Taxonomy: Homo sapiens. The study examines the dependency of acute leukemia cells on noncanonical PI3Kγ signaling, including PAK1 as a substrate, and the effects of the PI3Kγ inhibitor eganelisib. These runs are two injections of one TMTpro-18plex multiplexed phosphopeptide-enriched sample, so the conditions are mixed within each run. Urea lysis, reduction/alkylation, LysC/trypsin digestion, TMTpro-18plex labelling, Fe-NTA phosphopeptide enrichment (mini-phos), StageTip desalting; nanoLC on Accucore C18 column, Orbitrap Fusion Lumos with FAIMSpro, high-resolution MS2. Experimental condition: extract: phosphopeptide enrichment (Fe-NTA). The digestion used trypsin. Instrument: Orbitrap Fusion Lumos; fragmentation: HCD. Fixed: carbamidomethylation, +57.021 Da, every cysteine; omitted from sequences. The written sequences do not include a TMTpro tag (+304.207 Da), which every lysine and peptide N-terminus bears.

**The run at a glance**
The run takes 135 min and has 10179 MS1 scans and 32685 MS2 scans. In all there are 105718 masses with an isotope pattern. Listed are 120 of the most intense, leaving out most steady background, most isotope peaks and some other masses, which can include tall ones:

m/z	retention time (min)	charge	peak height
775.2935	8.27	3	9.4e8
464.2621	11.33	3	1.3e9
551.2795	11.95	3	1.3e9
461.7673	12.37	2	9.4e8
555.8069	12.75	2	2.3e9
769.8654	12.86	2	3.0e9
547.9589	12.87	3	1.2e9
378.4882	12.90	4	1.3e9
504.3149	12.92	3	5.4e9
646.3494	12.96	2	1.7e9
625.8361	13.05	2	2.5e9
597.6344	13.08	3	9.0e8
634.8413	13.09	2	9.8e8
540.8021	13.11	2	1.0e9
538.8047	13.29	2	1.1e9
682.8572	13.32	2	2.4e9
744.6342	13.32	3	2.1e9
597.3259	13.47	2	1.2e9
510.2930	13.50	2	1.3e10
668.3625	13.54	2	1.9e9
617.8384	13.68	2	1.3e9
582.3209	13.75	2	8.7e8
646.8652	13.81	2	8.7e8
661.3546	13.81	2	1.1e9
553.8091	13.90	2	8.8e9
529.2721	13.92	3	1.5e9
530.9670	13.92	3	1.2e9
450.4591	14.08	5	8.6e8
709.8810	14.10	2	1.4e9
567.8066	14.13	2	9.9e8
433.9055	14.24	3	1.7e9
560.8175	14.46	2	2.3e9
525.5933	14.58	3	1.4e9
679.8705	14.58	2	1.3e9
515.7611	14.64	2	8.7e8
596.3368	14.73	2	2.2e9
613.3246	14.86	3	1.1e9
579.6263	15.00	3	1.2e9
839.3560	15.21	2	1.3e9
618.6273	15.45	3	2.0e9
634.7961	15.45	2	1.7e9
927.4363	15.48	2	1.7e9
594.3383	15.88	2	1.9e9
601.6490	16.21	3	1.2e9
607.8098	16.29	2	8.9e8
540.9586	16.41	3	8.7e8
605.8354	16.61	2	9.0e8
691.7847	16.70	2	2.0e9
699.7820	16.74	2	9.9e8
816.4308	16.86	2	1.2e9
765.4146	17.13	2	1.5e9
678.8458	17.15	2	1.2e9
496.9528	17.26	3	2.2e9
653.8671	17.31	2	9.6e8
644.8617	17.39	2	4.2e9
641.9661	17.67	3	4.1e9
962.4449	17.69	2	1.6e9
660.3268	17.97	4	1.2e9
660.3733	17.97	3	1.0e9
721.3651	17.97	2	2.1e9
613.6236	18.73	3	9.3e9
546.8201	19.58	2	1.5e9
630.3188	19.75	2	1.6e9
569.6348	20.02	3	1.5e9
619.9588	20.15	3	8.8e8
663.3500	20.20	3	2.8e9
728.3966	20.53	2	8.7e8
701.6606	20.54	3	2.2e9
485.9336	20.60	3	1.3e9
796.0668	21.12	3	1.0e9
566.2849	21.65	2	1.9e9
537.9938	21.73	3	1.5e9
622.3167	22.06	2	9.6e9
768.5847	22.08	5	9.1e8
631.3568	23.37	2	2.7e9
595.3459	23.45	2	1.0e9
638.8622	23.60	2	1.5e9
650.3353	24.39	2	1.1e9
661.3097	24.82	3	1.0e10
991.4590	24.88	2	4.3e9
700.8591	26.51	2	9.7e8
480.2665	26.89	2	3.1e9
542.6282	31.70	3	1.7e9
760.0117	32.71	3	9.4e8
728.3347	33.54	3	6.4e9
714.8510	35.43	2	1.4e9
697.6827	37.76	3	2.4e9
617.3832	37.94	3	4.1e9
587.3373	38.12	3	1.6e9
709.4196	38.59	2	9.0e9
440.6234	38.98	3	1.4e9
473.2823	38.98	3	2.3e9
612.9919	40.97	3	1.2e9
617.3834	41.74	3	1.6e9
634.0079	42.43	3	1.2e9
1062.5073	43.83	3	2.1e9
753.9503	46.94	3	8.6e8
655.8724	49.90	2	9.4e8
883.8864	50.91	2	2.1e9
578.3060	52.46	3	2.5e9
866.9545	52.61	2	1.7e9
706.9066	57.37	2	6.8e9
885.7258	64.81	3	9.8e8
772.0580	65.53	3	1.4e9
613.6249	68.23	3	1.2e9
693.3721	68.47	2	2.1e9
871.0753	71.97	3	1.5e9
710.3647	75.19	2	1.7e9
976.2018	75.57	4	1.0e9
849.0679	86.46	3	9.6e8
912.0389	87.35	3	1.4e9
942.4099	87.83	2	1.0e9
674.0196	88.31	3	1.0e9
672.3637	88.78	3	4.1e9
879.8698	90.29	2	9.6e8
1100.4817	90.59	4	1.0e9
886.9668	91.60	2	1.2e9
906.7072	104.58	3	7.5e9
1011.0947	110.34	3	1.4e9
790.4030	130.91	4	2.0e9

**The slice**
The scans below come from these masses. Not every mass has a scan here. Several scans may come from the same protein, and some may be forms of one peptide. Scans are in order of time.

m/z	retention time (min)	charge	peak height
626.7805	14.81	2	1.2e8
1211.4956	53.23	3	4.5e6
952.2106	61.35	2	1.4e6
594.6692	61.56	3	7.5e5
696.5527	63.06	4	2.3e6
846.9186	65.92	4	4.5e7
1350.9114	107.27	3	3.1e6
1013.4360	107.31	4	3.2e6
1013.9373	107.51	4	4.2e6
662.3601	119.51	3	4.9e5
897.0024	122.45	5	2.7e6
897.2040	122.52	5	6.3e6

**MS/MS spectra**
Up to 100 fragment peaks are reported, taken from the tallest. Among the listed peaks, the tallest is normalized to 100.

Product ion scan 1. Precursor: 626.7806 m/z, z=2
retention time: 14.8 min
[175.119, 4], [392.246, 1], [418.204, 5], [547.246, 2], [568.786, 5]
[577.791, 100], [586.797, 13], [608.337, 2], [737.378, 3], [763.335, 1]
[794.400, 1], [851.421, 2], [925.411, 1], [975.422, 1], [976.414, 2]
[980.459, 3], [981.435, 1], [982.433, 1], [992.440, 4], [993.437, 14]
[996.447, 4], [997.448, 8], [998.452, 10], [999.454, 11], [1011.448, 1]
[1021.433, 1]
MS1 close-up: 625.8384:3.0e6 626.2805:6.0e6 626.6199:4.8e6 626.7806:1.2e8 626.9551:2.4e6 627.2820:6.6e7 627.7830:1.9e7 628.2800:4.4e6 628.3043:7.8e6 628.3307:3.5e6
Peptide candidates: {"SFS[Phospho]EGGER": "95%"}
From: mRNA decay activator protein ZFP36L1 (ZFP36L1, Q07352)
Identified fragments: y1 (175.119) | y4 (418.204) | y5 (547.246) | b1 (392.246) | y7-98 (763.335) | b3-98 (608.337) | b4-98 (737.378) | b5-98 (794.400) | b6-98 (851.421) | b7-98 (980.459) | precursor-98^2 (577.791)

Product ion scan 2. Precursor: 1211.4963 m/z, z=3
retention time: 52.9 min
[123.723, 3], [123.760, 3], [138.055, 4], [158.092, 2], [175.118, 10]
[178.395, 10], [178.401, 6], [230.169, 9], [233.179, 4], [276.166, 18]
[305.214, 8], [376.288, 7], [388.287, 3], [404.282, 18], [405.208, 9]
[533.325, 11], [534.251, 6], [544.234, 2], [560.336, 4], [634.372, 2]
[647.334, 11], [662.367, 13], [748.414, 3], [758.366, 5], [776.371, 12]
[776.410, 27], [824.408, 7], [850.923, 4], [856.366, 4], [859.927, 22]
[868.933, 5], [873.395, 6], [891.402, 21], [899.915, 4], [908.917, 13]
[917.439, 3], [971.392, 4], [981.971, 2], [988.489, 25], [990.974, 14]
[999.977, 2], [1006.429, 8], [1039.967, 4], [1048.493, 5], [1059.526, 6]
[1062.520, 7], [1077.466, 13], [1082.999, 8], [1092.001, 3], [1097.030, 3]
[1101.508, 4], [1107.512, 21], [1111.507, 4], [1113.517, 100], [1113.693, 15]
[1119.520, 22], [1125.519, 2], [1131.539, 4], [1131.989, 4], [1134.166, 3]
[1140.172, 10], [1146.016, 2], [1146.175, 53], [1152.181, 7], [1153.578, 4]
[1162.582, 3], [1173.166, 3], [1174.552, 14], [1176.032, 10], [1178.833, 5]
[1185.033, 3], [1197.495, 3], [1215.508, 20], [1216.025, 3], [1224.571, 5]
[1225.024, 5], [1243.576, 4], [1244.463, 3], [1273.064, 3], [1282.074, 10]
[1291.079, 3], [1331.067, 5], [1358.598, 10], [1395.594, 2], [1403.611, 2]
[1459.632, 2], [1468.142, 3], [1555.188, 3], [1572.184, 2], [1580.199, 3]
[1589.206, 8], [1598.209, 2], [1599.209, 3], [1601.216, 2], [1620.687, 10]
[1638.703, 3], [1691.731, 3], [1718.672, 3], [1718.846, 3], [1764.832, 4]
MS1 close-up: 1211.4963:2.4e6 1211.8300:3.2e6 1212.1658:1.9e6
Peptide candidates: {"VEENPDADS[Phospho]DFDAKS[Phospho]S[Phospho]ADDEIEETR": "98%"}
From: Nuclear speckle splicing regulatory protein 1 (NSRP1, Q9H0G5)
Identified fragments: y1 (175.118) | y2 (276.166) | y3 (405.208) | y4 (534.251) | y5 (647.334) | y6 (776.371) | y7 (891.402) | y8 (1006.429) | y9 (1077.466) | y10 (1244.463) | b1 (404.282) | b2 (533.325) | b3 (662.367) | b4 (776.410) | b6 (988.489) | b7 (1059.526) | b8 (1174.552) | b12 (1718.672) | b14^2 (1111.507) | y1-17 (158.092) | y6-18 (758.366) | y7-18 (873.395) | y13-98^2 (908.917) | y15-98^2 (1039.967) | b9-98 (1243.576) | b10-98 (1358.598) | b12-98 (1620.687) | b13-98 (1691.731) | b14-98^2 (1062.520) | b15-98^2 (1146.016) | a1 (376.288) | a3 (634.372) | a4 (748.414) | precursor-98^3 (1178.833) | tag ion (305.214)

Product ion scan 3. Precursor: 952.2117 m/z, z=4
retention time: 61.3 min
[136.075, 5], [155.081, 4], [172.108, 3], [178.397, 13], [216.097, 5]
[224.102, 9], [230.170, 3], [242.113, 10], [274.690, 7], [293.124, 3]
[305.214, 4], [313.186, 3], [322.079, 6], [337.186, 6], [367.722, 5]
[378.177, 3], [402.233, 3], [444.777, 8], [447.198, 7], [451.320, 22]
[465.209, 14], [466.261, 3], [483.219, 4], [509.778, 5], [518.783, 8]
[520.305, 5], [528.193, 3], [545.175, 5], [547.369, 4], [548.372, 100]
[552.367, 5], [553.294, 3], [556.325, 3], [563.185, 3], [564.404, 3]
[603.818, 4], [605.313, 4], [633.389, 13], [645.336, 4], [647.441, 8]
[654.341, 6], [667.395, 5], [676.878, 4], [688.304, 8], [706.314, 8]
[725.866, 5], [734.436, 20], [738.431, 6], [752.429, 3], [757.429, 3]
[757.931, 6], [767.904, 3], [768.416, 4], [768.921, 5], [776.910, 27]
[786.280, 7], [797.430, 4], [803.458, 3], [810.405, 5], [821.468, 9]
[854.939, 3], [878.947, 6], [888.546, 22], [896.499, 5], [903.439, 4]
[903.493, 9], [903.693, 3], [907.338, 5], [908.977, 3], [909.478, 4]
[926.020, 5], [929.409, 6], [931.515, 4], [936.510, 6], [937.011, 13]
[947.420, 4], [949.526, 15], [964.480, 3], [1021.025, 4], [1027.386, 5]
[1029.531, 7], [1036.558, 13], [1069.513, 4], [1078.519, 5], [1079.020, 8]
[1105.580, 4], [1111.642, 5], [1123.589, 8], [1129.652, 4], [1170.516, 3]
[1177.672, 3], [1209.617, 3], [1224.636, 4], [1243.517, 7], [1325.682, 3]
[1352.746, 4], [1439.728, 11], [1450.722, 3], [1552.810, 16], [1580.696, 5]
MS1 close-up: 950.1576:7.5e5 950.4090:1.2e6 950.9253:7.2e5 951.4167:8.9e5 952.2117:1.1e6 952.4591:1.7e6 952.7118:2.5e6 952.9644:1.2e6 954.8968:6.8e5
Peptide candidates: {"TNLTSQSSTTNLPGS[Phospho]PGSPGSPGSPGS[Phospho]PGSVPK": "45%", "TNLTSQSSTTNLPGSPGS[Phospho]PGSPGSPGS[Phospho]PGSVPK": "45%", "TNLTSQSSTTNLPGSPGSPGS[Phospho]PGSPGS[Phospho]PGSVPK": "10%"}
From: Serine/threonine-protein phosphatase 4 regulatory subunit 3A (PPP4R3A, Q6IN85)
Identified fragments, assuming the first: y1 (451.320) | y2 (548.372) | y2^2 (274.690) | y3 (647.441) | y6 (888.546) | y6^2 (444.777) | y9 (1209.617) | y9^2 (605.313) | y12 (1450.722) | y12^2 (725.866) | b2 (520.305) | b3 (633.389) | b4 (734.436) | b5 (821.468) | b6 (949.526) | b7 (1036.558) | b8 (1123.589) | b9 (1224.636) | b10 (1325.682) | b11 (1439.728) | b12 (1552.810) | y9-98 (1111.642) | y9-98^2 (556.325) | y12-98 (1352.746) | y12-98^2 (676.878) | y15-98^2 (797.430) | y21-98^2 (1078.519) | b5-18 (803.458) | b6-18 (931.515) | b8-18 (1105.580) | internal-PG (155.081) | internal-SQ (216.097) | internal-PGS-18 (224.102) | internal-PGS (242.113) | internal-PGS[Phospho] (322.079) | internal-PGSPGS (483.219) | internal-PGS[Phospho]PGS (563.185) | tag ion (305.214) | y21-98^2 isotope (1079.020)

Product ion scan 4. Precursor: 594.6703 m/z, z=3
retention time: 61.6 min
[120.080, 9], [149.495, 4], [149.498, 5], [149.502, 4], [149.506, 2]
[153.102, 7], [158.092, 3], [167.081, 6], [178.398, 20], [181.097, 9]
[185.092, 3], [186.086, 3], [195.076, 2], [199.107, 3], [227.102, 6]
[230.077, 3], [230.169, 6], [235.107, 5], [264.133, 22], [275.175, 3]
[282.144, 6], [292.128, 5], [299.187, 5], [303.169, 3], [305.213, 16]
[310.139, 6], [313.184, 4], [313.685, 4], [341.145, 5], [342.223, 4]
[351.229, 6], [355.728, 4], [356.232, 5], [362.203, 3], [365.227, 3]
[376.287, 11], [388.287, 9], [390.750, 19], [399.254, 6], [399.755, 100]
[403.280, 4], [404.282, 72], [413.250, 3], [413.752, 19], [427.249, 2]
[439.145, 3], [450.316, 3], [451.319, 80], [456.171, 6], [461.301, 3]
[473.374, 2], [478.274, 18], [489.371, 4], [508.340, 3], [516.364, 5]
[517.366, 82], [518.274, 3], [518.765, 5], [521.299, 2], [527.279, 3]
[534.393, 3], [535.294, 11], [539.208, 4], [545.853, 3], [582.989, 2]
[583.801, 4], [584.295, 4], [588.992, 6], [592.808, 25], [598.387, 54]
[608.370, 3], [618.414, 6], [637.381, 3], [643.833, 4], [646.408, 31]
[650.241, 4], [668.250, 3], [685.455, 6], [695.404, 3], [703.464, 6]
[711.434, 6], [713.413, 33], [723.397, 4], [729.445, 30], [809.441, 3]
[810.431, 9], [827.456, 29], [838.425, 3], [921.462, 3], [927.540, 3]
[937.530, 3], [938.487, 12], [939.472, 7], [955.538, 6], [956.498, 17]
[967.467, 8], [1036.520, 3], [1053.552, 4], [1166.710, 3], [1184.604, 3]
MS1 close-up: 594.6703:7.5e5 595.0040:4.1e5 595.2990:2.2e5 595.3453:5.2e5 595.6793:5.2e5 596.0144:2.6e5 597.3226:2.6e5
Peptide candidates: {"VIET[Dehydrated]PENDFK": "90%"}
From: Nuclear speckle splicing regulatory protein 1 (NSRP1, Q9H0G5)
Identified fragments: y1 (451.319) | y2 (598.387) | y3 (713.413) | y4 (827.456) | y5 (956.498) | y6 (1053.552) | y6^2 (527.279) | b1 (404.282) | b2 (517.366) | b3 (646.408) | b4 (729.445) | b6 (955.538) | b8 (1184.604) | y3-18 (695.404) | y4-18 (809.441) | y4-17 (810.431) | y5-18 (938.487) | y5-17 (939.472) | y6-17 (1036.520) | y6-18^2 (518.274) | y6-17^2 (518.765) | b4-18 (711.434) | b6-18 (937.530) | a1 (376.287) | a2 (489.371) | a3 (618.414) | a6 (927.540) | precursor-17^3 (588.992) | internal-T[Dehydrated]P-28 (153.102) | internal-T[Dehydrated]P (181.097) | internal-PE-28 (199.107) | internal-PE (227.102) | internal-ND (230.077) | internal-ET[Dehydrated]P-18 (292.128) | internal-ET[Dehydrated]P (310.139) | internal-PEN (341.145) | internal-PEND (456.171) | imm F (120.080) | tag ion (305.213)

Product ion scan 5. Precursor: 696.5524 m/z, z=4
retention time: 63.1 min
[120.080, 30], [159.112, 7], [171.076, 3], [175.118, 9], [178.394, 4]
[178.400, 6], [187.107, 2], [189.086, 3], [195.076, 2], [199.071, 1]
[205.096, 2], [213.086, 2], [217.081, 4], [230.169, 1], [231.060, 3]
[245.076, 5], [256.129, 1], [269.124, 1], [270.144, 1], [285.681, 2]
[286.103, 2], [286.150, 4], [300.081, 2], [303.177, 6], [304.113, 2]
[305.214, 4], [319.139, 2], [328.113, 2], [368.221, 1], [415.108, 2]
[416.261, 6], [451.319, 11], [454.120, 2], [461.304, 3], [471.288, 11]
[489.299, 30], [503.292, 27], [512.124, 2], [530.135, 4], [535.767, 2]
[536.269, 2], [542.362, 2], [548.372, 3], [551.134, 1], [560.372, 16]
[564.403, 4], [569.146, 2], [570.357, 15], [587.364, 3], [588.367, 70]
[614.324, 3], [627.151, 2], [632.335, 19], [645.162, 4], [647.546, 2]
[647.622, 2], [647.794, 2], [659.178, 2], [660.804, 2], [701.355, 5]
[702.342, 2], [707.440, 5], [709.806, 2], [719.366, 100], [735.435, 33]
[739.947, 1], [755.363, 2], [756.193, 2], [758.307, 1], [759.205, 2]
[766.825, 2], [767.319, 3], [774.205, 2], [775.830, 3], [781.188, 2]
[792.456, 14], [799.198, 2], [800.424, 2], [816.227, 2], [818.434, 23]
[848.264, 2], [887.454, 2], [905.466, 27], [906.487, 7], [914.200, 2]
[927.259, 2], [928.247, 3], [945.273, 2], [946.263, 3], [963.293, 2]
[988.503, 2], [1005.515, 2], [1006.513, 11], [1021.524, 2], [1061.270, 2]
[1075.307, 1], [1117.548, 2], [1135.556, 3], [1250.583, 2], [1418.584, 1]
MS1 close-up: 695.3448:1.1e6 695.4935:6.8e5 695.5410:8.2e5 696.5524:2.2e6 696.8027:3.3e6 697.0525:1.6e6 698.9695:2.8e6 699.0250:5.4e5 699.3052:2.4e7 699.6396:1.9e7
Peptide candidates: {"PSVFGNDS[Phospho]DDDDETSVSESLQR": "99%"}
From: Nuclear speckle splicing regulatory protein 1 (NSRP1, Q9H0G5)
Identified fragments: y1 (175.118) | y2 (303.177) | y3 (416.261) | y4 (503.292) | y5 (632.335) | y6 (719.366) | y7 (818.434) | y8 (905.466) | y9 (1006.513) | y10 (1135.556) | y11 (1250.583) | b2 (489.299) | b3 (588.367) | b4 (735.435) | b5 (792.456) | b7 (1021.524) | b10 (1418.584) | y2-17 (286.150) | y5-18 (614.324) | y6-18 (701.355) | y6-17 (702.342) | y7-18 (800.424) | y8-18 (887.454) | y9-18 (988.503) | y10-18 (1117.548) | b2-18 (471.288) | b3-18 (570.357) | a2 (461.304) | a3 (560.372) | a4 (707.440) | internal-SV-28 (159.112) | internal-TS-18 (171.076) | internal-SV (187.107) | internal-TS (189.086) | internal-SE-18 (199.071) | internal-FG (205.096) | internal-SE (217.081) | internal-DD (231.060) | internal-DE (245.076) | internal-SES-18 (286.103) | internal-SES (304.113) | internal-FGN (319.139) | imm F (120.080) | tag ion (305.214)

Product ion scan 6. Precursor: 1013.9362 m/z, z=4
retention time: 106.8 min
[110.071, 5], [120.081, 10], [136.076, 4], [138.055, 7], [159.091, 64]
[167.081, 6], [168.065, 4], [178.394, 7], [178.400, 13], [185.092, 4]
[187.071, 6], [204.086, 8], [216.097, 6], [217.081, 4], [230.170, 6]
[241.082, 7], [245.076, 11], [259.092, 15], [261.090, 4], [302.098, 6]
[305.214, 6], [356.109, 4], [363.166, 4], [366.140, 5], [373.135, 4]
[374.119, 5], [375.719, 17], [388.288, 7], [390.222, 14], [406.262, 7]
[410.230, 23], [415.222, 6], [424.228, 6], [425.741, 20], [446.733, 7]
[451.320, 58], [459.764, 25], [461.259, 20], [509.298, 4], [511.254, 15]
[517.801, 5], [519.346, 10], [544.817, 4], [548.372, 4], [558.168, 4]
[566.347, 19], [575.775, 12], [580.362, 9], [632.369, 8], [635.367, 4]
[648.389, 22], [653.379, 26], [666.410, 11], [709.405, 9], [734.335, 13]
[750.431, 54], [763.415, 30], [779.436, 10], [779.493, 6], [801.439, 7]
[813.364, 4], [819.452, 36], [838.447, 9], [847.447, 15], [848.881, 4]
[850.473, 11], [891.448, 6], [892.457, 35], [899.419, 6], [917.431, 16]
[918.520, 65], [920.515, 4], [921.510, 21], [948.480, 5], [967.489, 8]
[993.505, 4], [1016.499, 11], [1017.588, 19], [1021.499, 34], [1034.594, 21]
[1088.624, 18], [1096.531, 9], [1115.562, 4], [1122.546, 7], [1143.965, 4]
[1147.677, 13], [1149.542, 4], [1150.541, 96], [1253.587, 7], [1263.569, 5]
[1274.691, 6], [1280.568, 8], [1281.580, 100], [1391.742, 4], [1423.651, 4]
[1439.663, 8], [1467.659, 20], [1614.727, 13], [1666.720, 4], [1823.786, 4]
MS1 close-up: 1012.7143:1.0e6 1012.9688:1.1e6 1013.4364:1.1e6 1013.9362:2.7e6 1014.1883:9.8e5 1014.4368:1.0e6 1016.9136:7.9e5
Peptide candidates: {"TLEDEEEMWFNTDEDDMEDGEAVVS[Phospho]PSDK picked at isotope +2": "95%"}
From: Serine/threonine-protein phosphatase 4 regulatory subunit 3A (PPP4R3A, Q6IN85)
Identified fragments: y1 (451.320) | y2 (566.347) | y3 (653.379) | y4 (750.431) | y4^2 (375.719) | y5 (917.431) | y6 (1016.499) | y7 (1115.562) | b1 (406.262) | b2 (519.346) | b3 (648.389) | b4 (763.415) | b5 (892.457) | b6 (1021.499) | b7 (1150.541) | b8 (1281.580) | b9 (1467.659) | b10 (1614.727) | y3-18 (635.367) | y5-98 (819.452) | y5-18 (899.419) | y5-98^2 (410.230) | y6-98 (918.520) | y6-98^2 (459.764) | y7-98 (1017.588) | y7-98^2 (509.298) | y8-98 (1088.624) | y8-98^2 (544.817) | y10-98 (1274.691) | b8-18 (1263.569) | a6 (993.505) | a7 (1122.546) | a8 (1253.587) | a9 (1439.663) | internal-PS-18 (167.081) | internal-PS (185.092) | internal-GE (187.071) | internal-NT (216.097) | internal-TD (217.081) | internal-EE-18 (241.082) | internal-ED (245.076) | internal-EE (259.092) | internal-EM (261.090) | internal-EDG (302.098) | internal-EDE-18 (356.109) | internal-FNT (363.166) | internal-VVS[Phospho] (366.140) | internal-DGEA (373.135) | internal-EDE (374.119) | imm F (120.081) | imm W (159.091) | tag ion (305.214)

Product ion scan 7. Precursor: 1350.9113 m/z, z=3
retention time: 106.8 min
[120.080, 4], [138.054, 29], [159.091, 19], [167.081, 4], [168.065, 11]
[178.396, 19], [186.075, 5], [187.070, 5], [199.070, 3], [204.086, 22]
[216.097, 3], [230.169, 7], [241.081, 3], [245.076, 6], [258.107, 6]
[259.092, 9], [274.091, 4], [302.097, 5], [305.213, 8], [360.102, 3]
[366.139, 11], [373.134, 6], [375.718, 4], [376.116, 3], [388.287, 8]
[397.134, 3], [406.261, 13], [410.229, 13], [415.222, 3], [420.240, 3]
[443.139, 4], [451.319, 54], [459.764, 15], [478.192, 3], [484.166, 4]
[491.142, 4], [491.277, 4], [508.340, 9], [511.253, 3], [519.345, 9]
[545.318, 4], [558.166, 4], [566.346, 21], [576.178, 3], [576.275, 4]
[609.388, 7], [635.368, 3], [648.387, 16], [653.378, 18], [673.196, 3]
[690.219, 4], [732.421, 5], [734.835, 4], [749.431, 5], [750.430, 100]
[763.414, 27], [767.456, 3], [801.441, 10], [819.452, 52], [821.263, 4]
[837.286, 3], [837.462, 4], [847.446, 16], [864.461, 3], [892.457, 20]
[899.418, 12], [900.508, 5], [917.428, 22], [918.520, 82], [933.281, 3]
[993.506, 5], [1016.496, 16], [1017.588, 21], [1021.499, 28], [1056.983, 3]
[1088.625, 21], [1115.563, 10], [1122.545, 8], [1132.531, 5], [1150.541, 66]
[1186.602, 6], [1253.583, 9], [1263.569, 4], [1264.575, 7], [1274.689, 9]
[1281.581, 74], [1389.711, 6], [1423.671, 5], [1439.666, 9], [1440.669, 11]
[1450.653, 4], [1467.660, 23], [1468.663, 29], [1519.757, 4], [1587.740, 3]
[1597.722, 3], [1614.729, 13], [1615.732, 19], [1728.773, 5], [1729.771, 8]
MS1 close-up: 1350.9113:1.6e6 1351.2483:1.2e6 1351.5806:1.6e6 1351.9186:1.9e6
Peptide candidates: {"TLEDEEEMWFNTDEDDMEDGEAVVS[Phospho]PSDK": "99%"}
From: Serine/threonine-protein phosphatase 4 regulatory subunit 3A (PPP4R3A, Q6IN85)
Identified fragments: y1 (451.319) | y2 (566.346) | y3 (653.378) | y4 (750.430) | y4^2 (375.718) | y5 (917.428) | y6 (1016.496) | y7 (1115.563) | y8 (1186.602) | b1 (406.261) | b2 (519.345) | b3 (648.387) | b4 (763.414) | b5 (892.457) | b6 (1021.499) | b7 (1150.541) | b8 (1281.581) | b9 (1467.660) | b10 (1614.729) | b11 (1728.773) | y3-18 (635.368) | y4-18 (732.421) | y5-98 (819.452) | y5-18 (899.418) | y5-98^2 (410.229) | y6-98 (918.520) | y6-98^2 (459.764) | y7-98 (1017.588) | y8-98 (1088.625) | y10-98 (1274.689) | y11-98 (1389.711) | y13-18 (1729.771) | b7-18 (1132.531) | b8-18 (1263.569) | a5 (864.461) | a6 (993.506) | a7 (1122.545) | a8 (1253.583) | a9 (1439.666) | internal-GE (187.070) | internal-NT (216.097) | internal-EE-18 (241.081) | internal-ED (245.076) | internal-GEA (258.107) | internal-EE (259.092) | internal-EDG (302.097) | internal-DED (360.102) | internal-VVS[Phospho] (366.139) | internal-DGEA (373.134) | internal-DME (376.116) | internal-FNTD (478.192) | internal-EDDM (491.142) | imm F (120.080) | imm W (159.091) | tag ion (305.213) | a9 isotope (1440.669) | b9 isotope (1468.663) | b10 isotope (1615.732)

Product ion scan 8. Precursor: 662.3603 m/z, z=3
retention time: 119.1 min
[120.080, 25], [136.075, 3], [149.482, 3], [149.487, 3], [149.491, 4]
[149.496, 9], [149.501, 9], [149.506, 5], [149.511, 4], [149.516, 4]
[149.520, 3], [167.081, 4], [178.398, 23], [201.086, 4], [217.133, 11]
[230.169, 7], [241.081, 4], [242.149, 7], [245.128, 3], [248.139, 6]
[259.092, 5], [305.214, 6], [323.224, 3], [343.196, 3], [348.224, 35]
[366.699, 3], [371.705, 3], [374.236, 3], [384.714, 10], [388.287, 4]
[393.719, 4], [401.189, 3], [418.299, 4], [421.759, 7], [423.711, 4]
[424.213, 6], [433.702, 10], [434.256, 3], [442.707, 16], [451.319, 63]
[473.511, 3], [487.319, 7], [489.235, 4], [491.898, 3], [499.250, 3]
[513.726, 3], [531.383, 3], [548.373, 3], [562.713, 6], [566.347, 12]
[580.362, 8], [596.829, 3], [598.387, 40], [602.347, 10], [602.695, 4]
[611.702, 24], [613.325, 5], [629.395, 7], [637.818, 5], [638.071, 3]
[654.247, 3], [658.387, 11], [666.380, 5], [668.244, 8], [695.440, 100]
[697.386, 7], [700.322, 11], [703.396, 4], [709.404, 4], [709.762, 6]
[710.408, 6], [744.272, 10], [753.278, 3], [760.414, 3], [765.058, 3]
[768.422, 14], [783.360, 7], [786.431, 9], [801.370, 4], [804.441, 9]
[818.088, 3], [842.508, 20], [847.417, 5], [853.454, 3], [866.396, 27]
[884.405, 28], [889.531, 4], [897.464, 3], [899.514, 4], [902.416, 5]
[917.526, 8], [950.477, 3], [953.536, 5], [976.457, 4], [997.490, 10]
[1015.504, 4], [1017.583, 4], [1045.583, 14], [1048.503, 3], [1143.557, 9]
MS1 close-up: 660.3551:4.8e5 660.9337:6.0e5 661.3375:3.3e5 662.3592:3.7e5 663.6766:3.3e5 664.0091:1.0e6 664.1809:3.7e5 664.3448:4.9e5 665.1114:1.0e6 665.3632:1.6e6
Peptide candidates: {"S[Phospho]LDTTLQFPFK": "99%"}
From: Proto-oncogene vav (VAV1, P15498)
Identified fragments: y1 (451.319) | y2 (598.387) | y3 (695.440) | y3^2 (348.224) | y4 (842.508) | y4^2 (421.759) | b3 (700.322) | b4 (801.370) | b5 (902.416) | b6 (1015.504) | b7 (1143.557) | y5-17 (953.536) | b2-98 (487.319) | b3-98 (602.347) | b4-98 (703.396) | b4-18 (783.360) | b5-98 (804.441) | b5-18 (884.405) | b6-98 (917.526) | b6-18 (997.490) | b7-98 (1045.583) | internal-FP-28 (217.133) | internal-LQ (242.149) | internal-FP (245.128) | internal-TLQ (343.196) | imm F (120.080) | tag ion (305.214)

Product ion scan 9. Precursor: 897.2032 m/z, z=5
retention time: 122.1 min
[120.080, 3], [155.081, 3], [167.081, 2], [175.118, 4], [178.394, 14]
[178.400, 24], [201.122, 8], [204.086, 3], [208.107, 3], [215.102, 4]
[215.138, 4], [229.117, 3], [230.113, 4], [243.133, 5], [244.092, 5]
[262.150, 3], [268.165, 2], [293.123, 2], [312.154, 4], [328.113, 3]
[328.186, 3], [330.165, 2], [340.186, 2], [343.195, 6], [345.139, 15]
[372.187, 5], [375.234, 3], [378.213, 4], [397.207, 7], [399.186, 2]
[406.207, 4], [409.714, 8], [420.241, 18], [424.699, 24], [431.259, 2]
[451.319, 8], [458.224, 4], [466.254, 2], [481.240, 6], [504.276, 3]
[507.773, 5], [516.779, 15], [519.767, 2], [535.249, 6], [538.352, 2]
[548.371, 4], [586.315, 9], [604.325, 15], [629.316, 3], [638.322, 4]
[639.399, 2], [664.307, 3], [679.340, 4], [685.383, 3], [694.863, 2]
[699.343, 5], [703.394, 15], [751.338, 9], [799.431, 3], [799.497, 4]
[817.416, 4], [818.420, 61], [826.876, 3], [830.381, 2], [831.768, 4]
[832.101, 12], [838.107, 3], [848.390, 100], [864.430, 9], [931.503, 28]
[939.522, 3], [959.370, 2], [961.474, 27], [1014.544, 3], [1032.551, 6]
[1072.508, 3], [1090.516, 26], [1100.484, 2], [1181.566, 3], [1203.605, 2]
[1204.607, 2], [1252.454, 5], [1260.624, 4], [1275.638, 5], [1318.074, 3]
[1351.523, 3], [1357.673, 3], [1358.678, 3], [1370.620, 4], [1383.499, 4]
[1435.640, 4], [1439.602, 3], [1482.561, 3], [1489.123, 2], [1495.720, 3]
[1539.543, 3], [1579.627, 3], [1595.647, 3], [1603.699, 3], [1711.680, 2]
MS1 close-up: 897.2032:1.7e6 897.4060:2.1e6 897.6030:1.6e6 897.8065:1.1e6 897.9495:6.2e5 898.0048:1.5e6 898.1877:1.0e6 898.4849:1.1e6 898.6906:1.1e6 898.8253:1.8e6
Peptide candidates: {"DPSVDITQDLVDESEEERFDDMSS[Phospho]PGLELPSCELSR picked at isotope +1": "80%", "DPSVDITQDLVDESEEERFDDMS[Phospho]SPGLELPSCELSR picked at isotope +1": "15%"}
From: Serine/threonine-protein phosphatase 4 regulatory subunit 3A (PPP4R3A, Q6IN85)
Identified fragments, assuming the first: y1 (175.118) | y2 (262.150) | y3 (375.234) | y4 (504.276) | y5 (664.307) | y6 (751.338) | y7 (848.390) | y7^2 (424.699) | y8 (961.474) | y8^2 (481.240) | y9 (1090.516) | y10 (1203.605) | y11 (1260.624) | y12 (1357.673) | y12^2 (679.340) | b1 (420.241) | b3 (604.325) | b4 (703.394) | b5 (818.420) | b6 (931.503) | b7 (1032.551) | b9 (1275.638) | b18^2 (1181.566) | b22^2 (1435.640) | y7-18 (830.381) | y9-18 (1072.508) | b3-18 (586.315) | b4-18 (685.383) | b7-18 (1014.544) | internal-PG (155.081) | internal-LS (201.122) | internal-VD (215.102) | internal-IT (215.138) | internal-DI (229.117) | internal-TQ (230.113) | internal-LE (243.133) | internal-QD (244.092) | internal-PGL (268.165) | internal-DIT-18 (312.154) | internal-VDI (328.186) | internal-DIT (330.165) | internal-ELP (340.186) | internal-ITQ (343.195) | internal-TQD (345.139) | internal-PGLE (397.207) | internal-PSVD (399.186) | internal-DITQ (458.224) | imm F (120.080) | y10 isotope (1204.607) | y12 isotope (1358.678)

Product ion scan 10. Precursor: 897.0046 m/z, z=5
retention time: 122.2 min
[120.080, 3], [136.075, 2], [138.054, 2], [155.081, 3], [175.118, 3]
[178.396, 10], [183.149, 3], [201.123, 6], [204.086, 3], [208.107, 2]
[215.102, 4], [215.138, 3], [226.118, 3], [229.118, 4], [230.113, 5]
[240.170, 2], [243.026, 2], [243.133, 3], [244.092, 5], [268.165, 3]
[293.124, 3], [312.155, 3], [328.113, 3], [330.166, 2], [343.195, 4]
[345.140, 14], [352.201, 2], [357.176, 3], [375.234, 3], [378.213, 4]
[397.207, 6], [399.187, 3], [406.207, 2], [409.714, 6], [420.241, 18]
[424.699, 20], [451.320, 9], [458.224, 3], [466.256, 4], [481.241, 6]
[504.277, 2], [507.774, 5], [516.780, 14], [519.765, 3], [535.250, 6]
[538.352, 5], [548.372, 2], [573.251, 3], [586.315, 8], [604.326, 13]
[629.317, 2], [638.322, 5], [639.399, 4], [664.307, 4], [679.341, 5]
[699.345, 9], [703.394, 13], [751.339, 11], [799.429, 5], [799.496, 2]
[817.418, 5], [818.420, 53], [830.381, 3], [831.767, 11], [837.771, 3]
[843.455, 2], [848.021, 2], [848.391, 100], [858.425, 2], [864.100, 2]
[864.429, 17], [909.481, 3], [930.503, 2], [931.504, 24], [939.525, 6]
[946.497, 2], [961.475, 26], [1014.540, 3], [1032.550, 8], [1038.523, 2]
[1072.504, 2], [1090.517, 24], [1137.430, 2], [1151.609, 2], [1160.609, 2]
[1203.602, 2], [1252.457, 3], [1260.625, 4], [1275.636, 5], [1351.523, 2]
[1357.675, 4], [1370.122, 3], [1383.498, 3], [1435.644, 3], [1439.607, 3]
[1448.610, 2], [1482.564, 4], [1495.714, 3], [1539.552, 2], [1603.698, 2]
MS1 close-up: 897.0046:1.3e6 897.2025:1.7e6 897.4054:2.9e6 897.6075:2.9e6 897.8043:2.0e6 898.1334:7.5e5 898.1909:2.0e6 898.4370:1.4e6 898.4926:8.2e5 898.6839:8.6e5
Peptide candidates: {"DPSVDITQDLVDESEEERFDDMSS[Phospho]PGLELPSCELSR": "80%", "DPSVDITQDLVDESEEERFDDMS[Phospho]SPGLELPSCELSR": "15%"}
From: Serine/threonine-protein phosphatase 4 regulatory subunit 3A (PPP4R3A, Q6IN85)
Identified fragments, assuming the first: y1 (175.118) | y3 (375.234) | y4 (504.277) | y5 (664.307) | y6 (751.339) | y7 (848.391) | y7^2 (424.699) | y8 (961.475) | y8^2 (481.241) | y9 (1090.517) | y10 (1203.602) | y11 (1260.625) | y12 (1357.675) | y12^2 (679.341) | b1 (420.241) | b3 (604.326) | b4 (703.394) | b5 (818.420) | b6 (931.504) | b7 (1032.550) | b8 (1160.609) | b9 (1275.636) | b21^2 (1370.122) | b22^2 (1435.644) | y7-18 (830.381) | y9-18 (1072.504) | y25-98^2 (1448.610) | b3-18 (586.315) | b7-18 (1014.540) | internal-PG (155.081) | internal-LS (201.123) | internal-VD (215.102) | internal-IT (215.138) | internal-DI (229.118) | internal-TQ (230.113) | internal-LE (243.133) | internal-QD (244.092) | internal-PGL (268.165) | internal-DIT-18 (312.155) | internal-DIT (330.166) | internal-ITQ (343.195) | internal-TQD (345.140) | internal-QDL (357.176) | internal-PGLE (397.207) | internal-PSVD (399.187) | internal-DITQ (458.224) | imm F (120.080)

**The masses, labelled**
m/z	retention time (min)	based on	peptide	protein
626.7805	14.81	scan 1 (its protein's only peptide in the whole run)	SFS[Phospho]EGGER	ZFP36L1 (rests on one peptide)
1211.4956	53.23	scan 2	VEENPDADS[Phospho]DFDAKS[Phospho]S[Phospho]ADDEIEETR	NSRP1
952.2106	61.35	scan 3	TNLTSQSSTTNLPGS[Phospho]PGSPGSPGSPGS[Phospho]PGSVPK (site uncertain)	PPP4R3A
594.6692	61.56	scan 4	VIET[Dehydrated]PENDFK	NSRP1
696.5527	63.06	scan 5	PSVFGNDS[Phospho]DDDDETSVSESLQR	NSRP1
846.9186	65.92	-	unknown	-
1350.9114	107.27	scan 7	TLEDEEEMWFNTDEDDMEDGEAVVS[Phospho]PSDK	PPP4R3A
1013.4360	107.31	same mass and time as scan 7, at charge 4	TLEDEEEMWFNTDEDDMEDGEAVVS[Phospho]PSDK	PPP4R3A
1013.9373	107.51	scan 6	TLEDEEEMWFNTDEDDMEDGEAVVS[Phospho]PSDK picked at isotope +2	PPP4R3A
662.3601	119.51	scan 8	S[Phospho]LDTTLQFPFK	VAV1
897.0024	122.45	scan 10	DPSVDITQDLVDESEEERFDDMSS[Phospho]PGLELPSCELSR (site uncertain)	PPP4R3A
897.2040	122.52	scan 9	DPSVDITQDLVDESEEERFDDMSS[Phospho]PGLELPSCELSR picked at isotope +1 (site uncertain)	PPP4R3A

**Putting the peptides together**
- Scans 2, 4 and 5: 3 peptides of Nuclear speckle splicing regulatory protein 1 (NSRP1, Q9H0G5). These scans cover residues 26-47, 240-264 and 272-281 of its 558 residues.
- Scans 3, 6, 7, 9 and 10: 3 peptides of Serine/threonine-protein phosphatase 4 regulatory subunit 3A (PPP4R3A, Q6IN85). These scans cover residues 104-139, 674-702 and 754-786 of its 833 residues.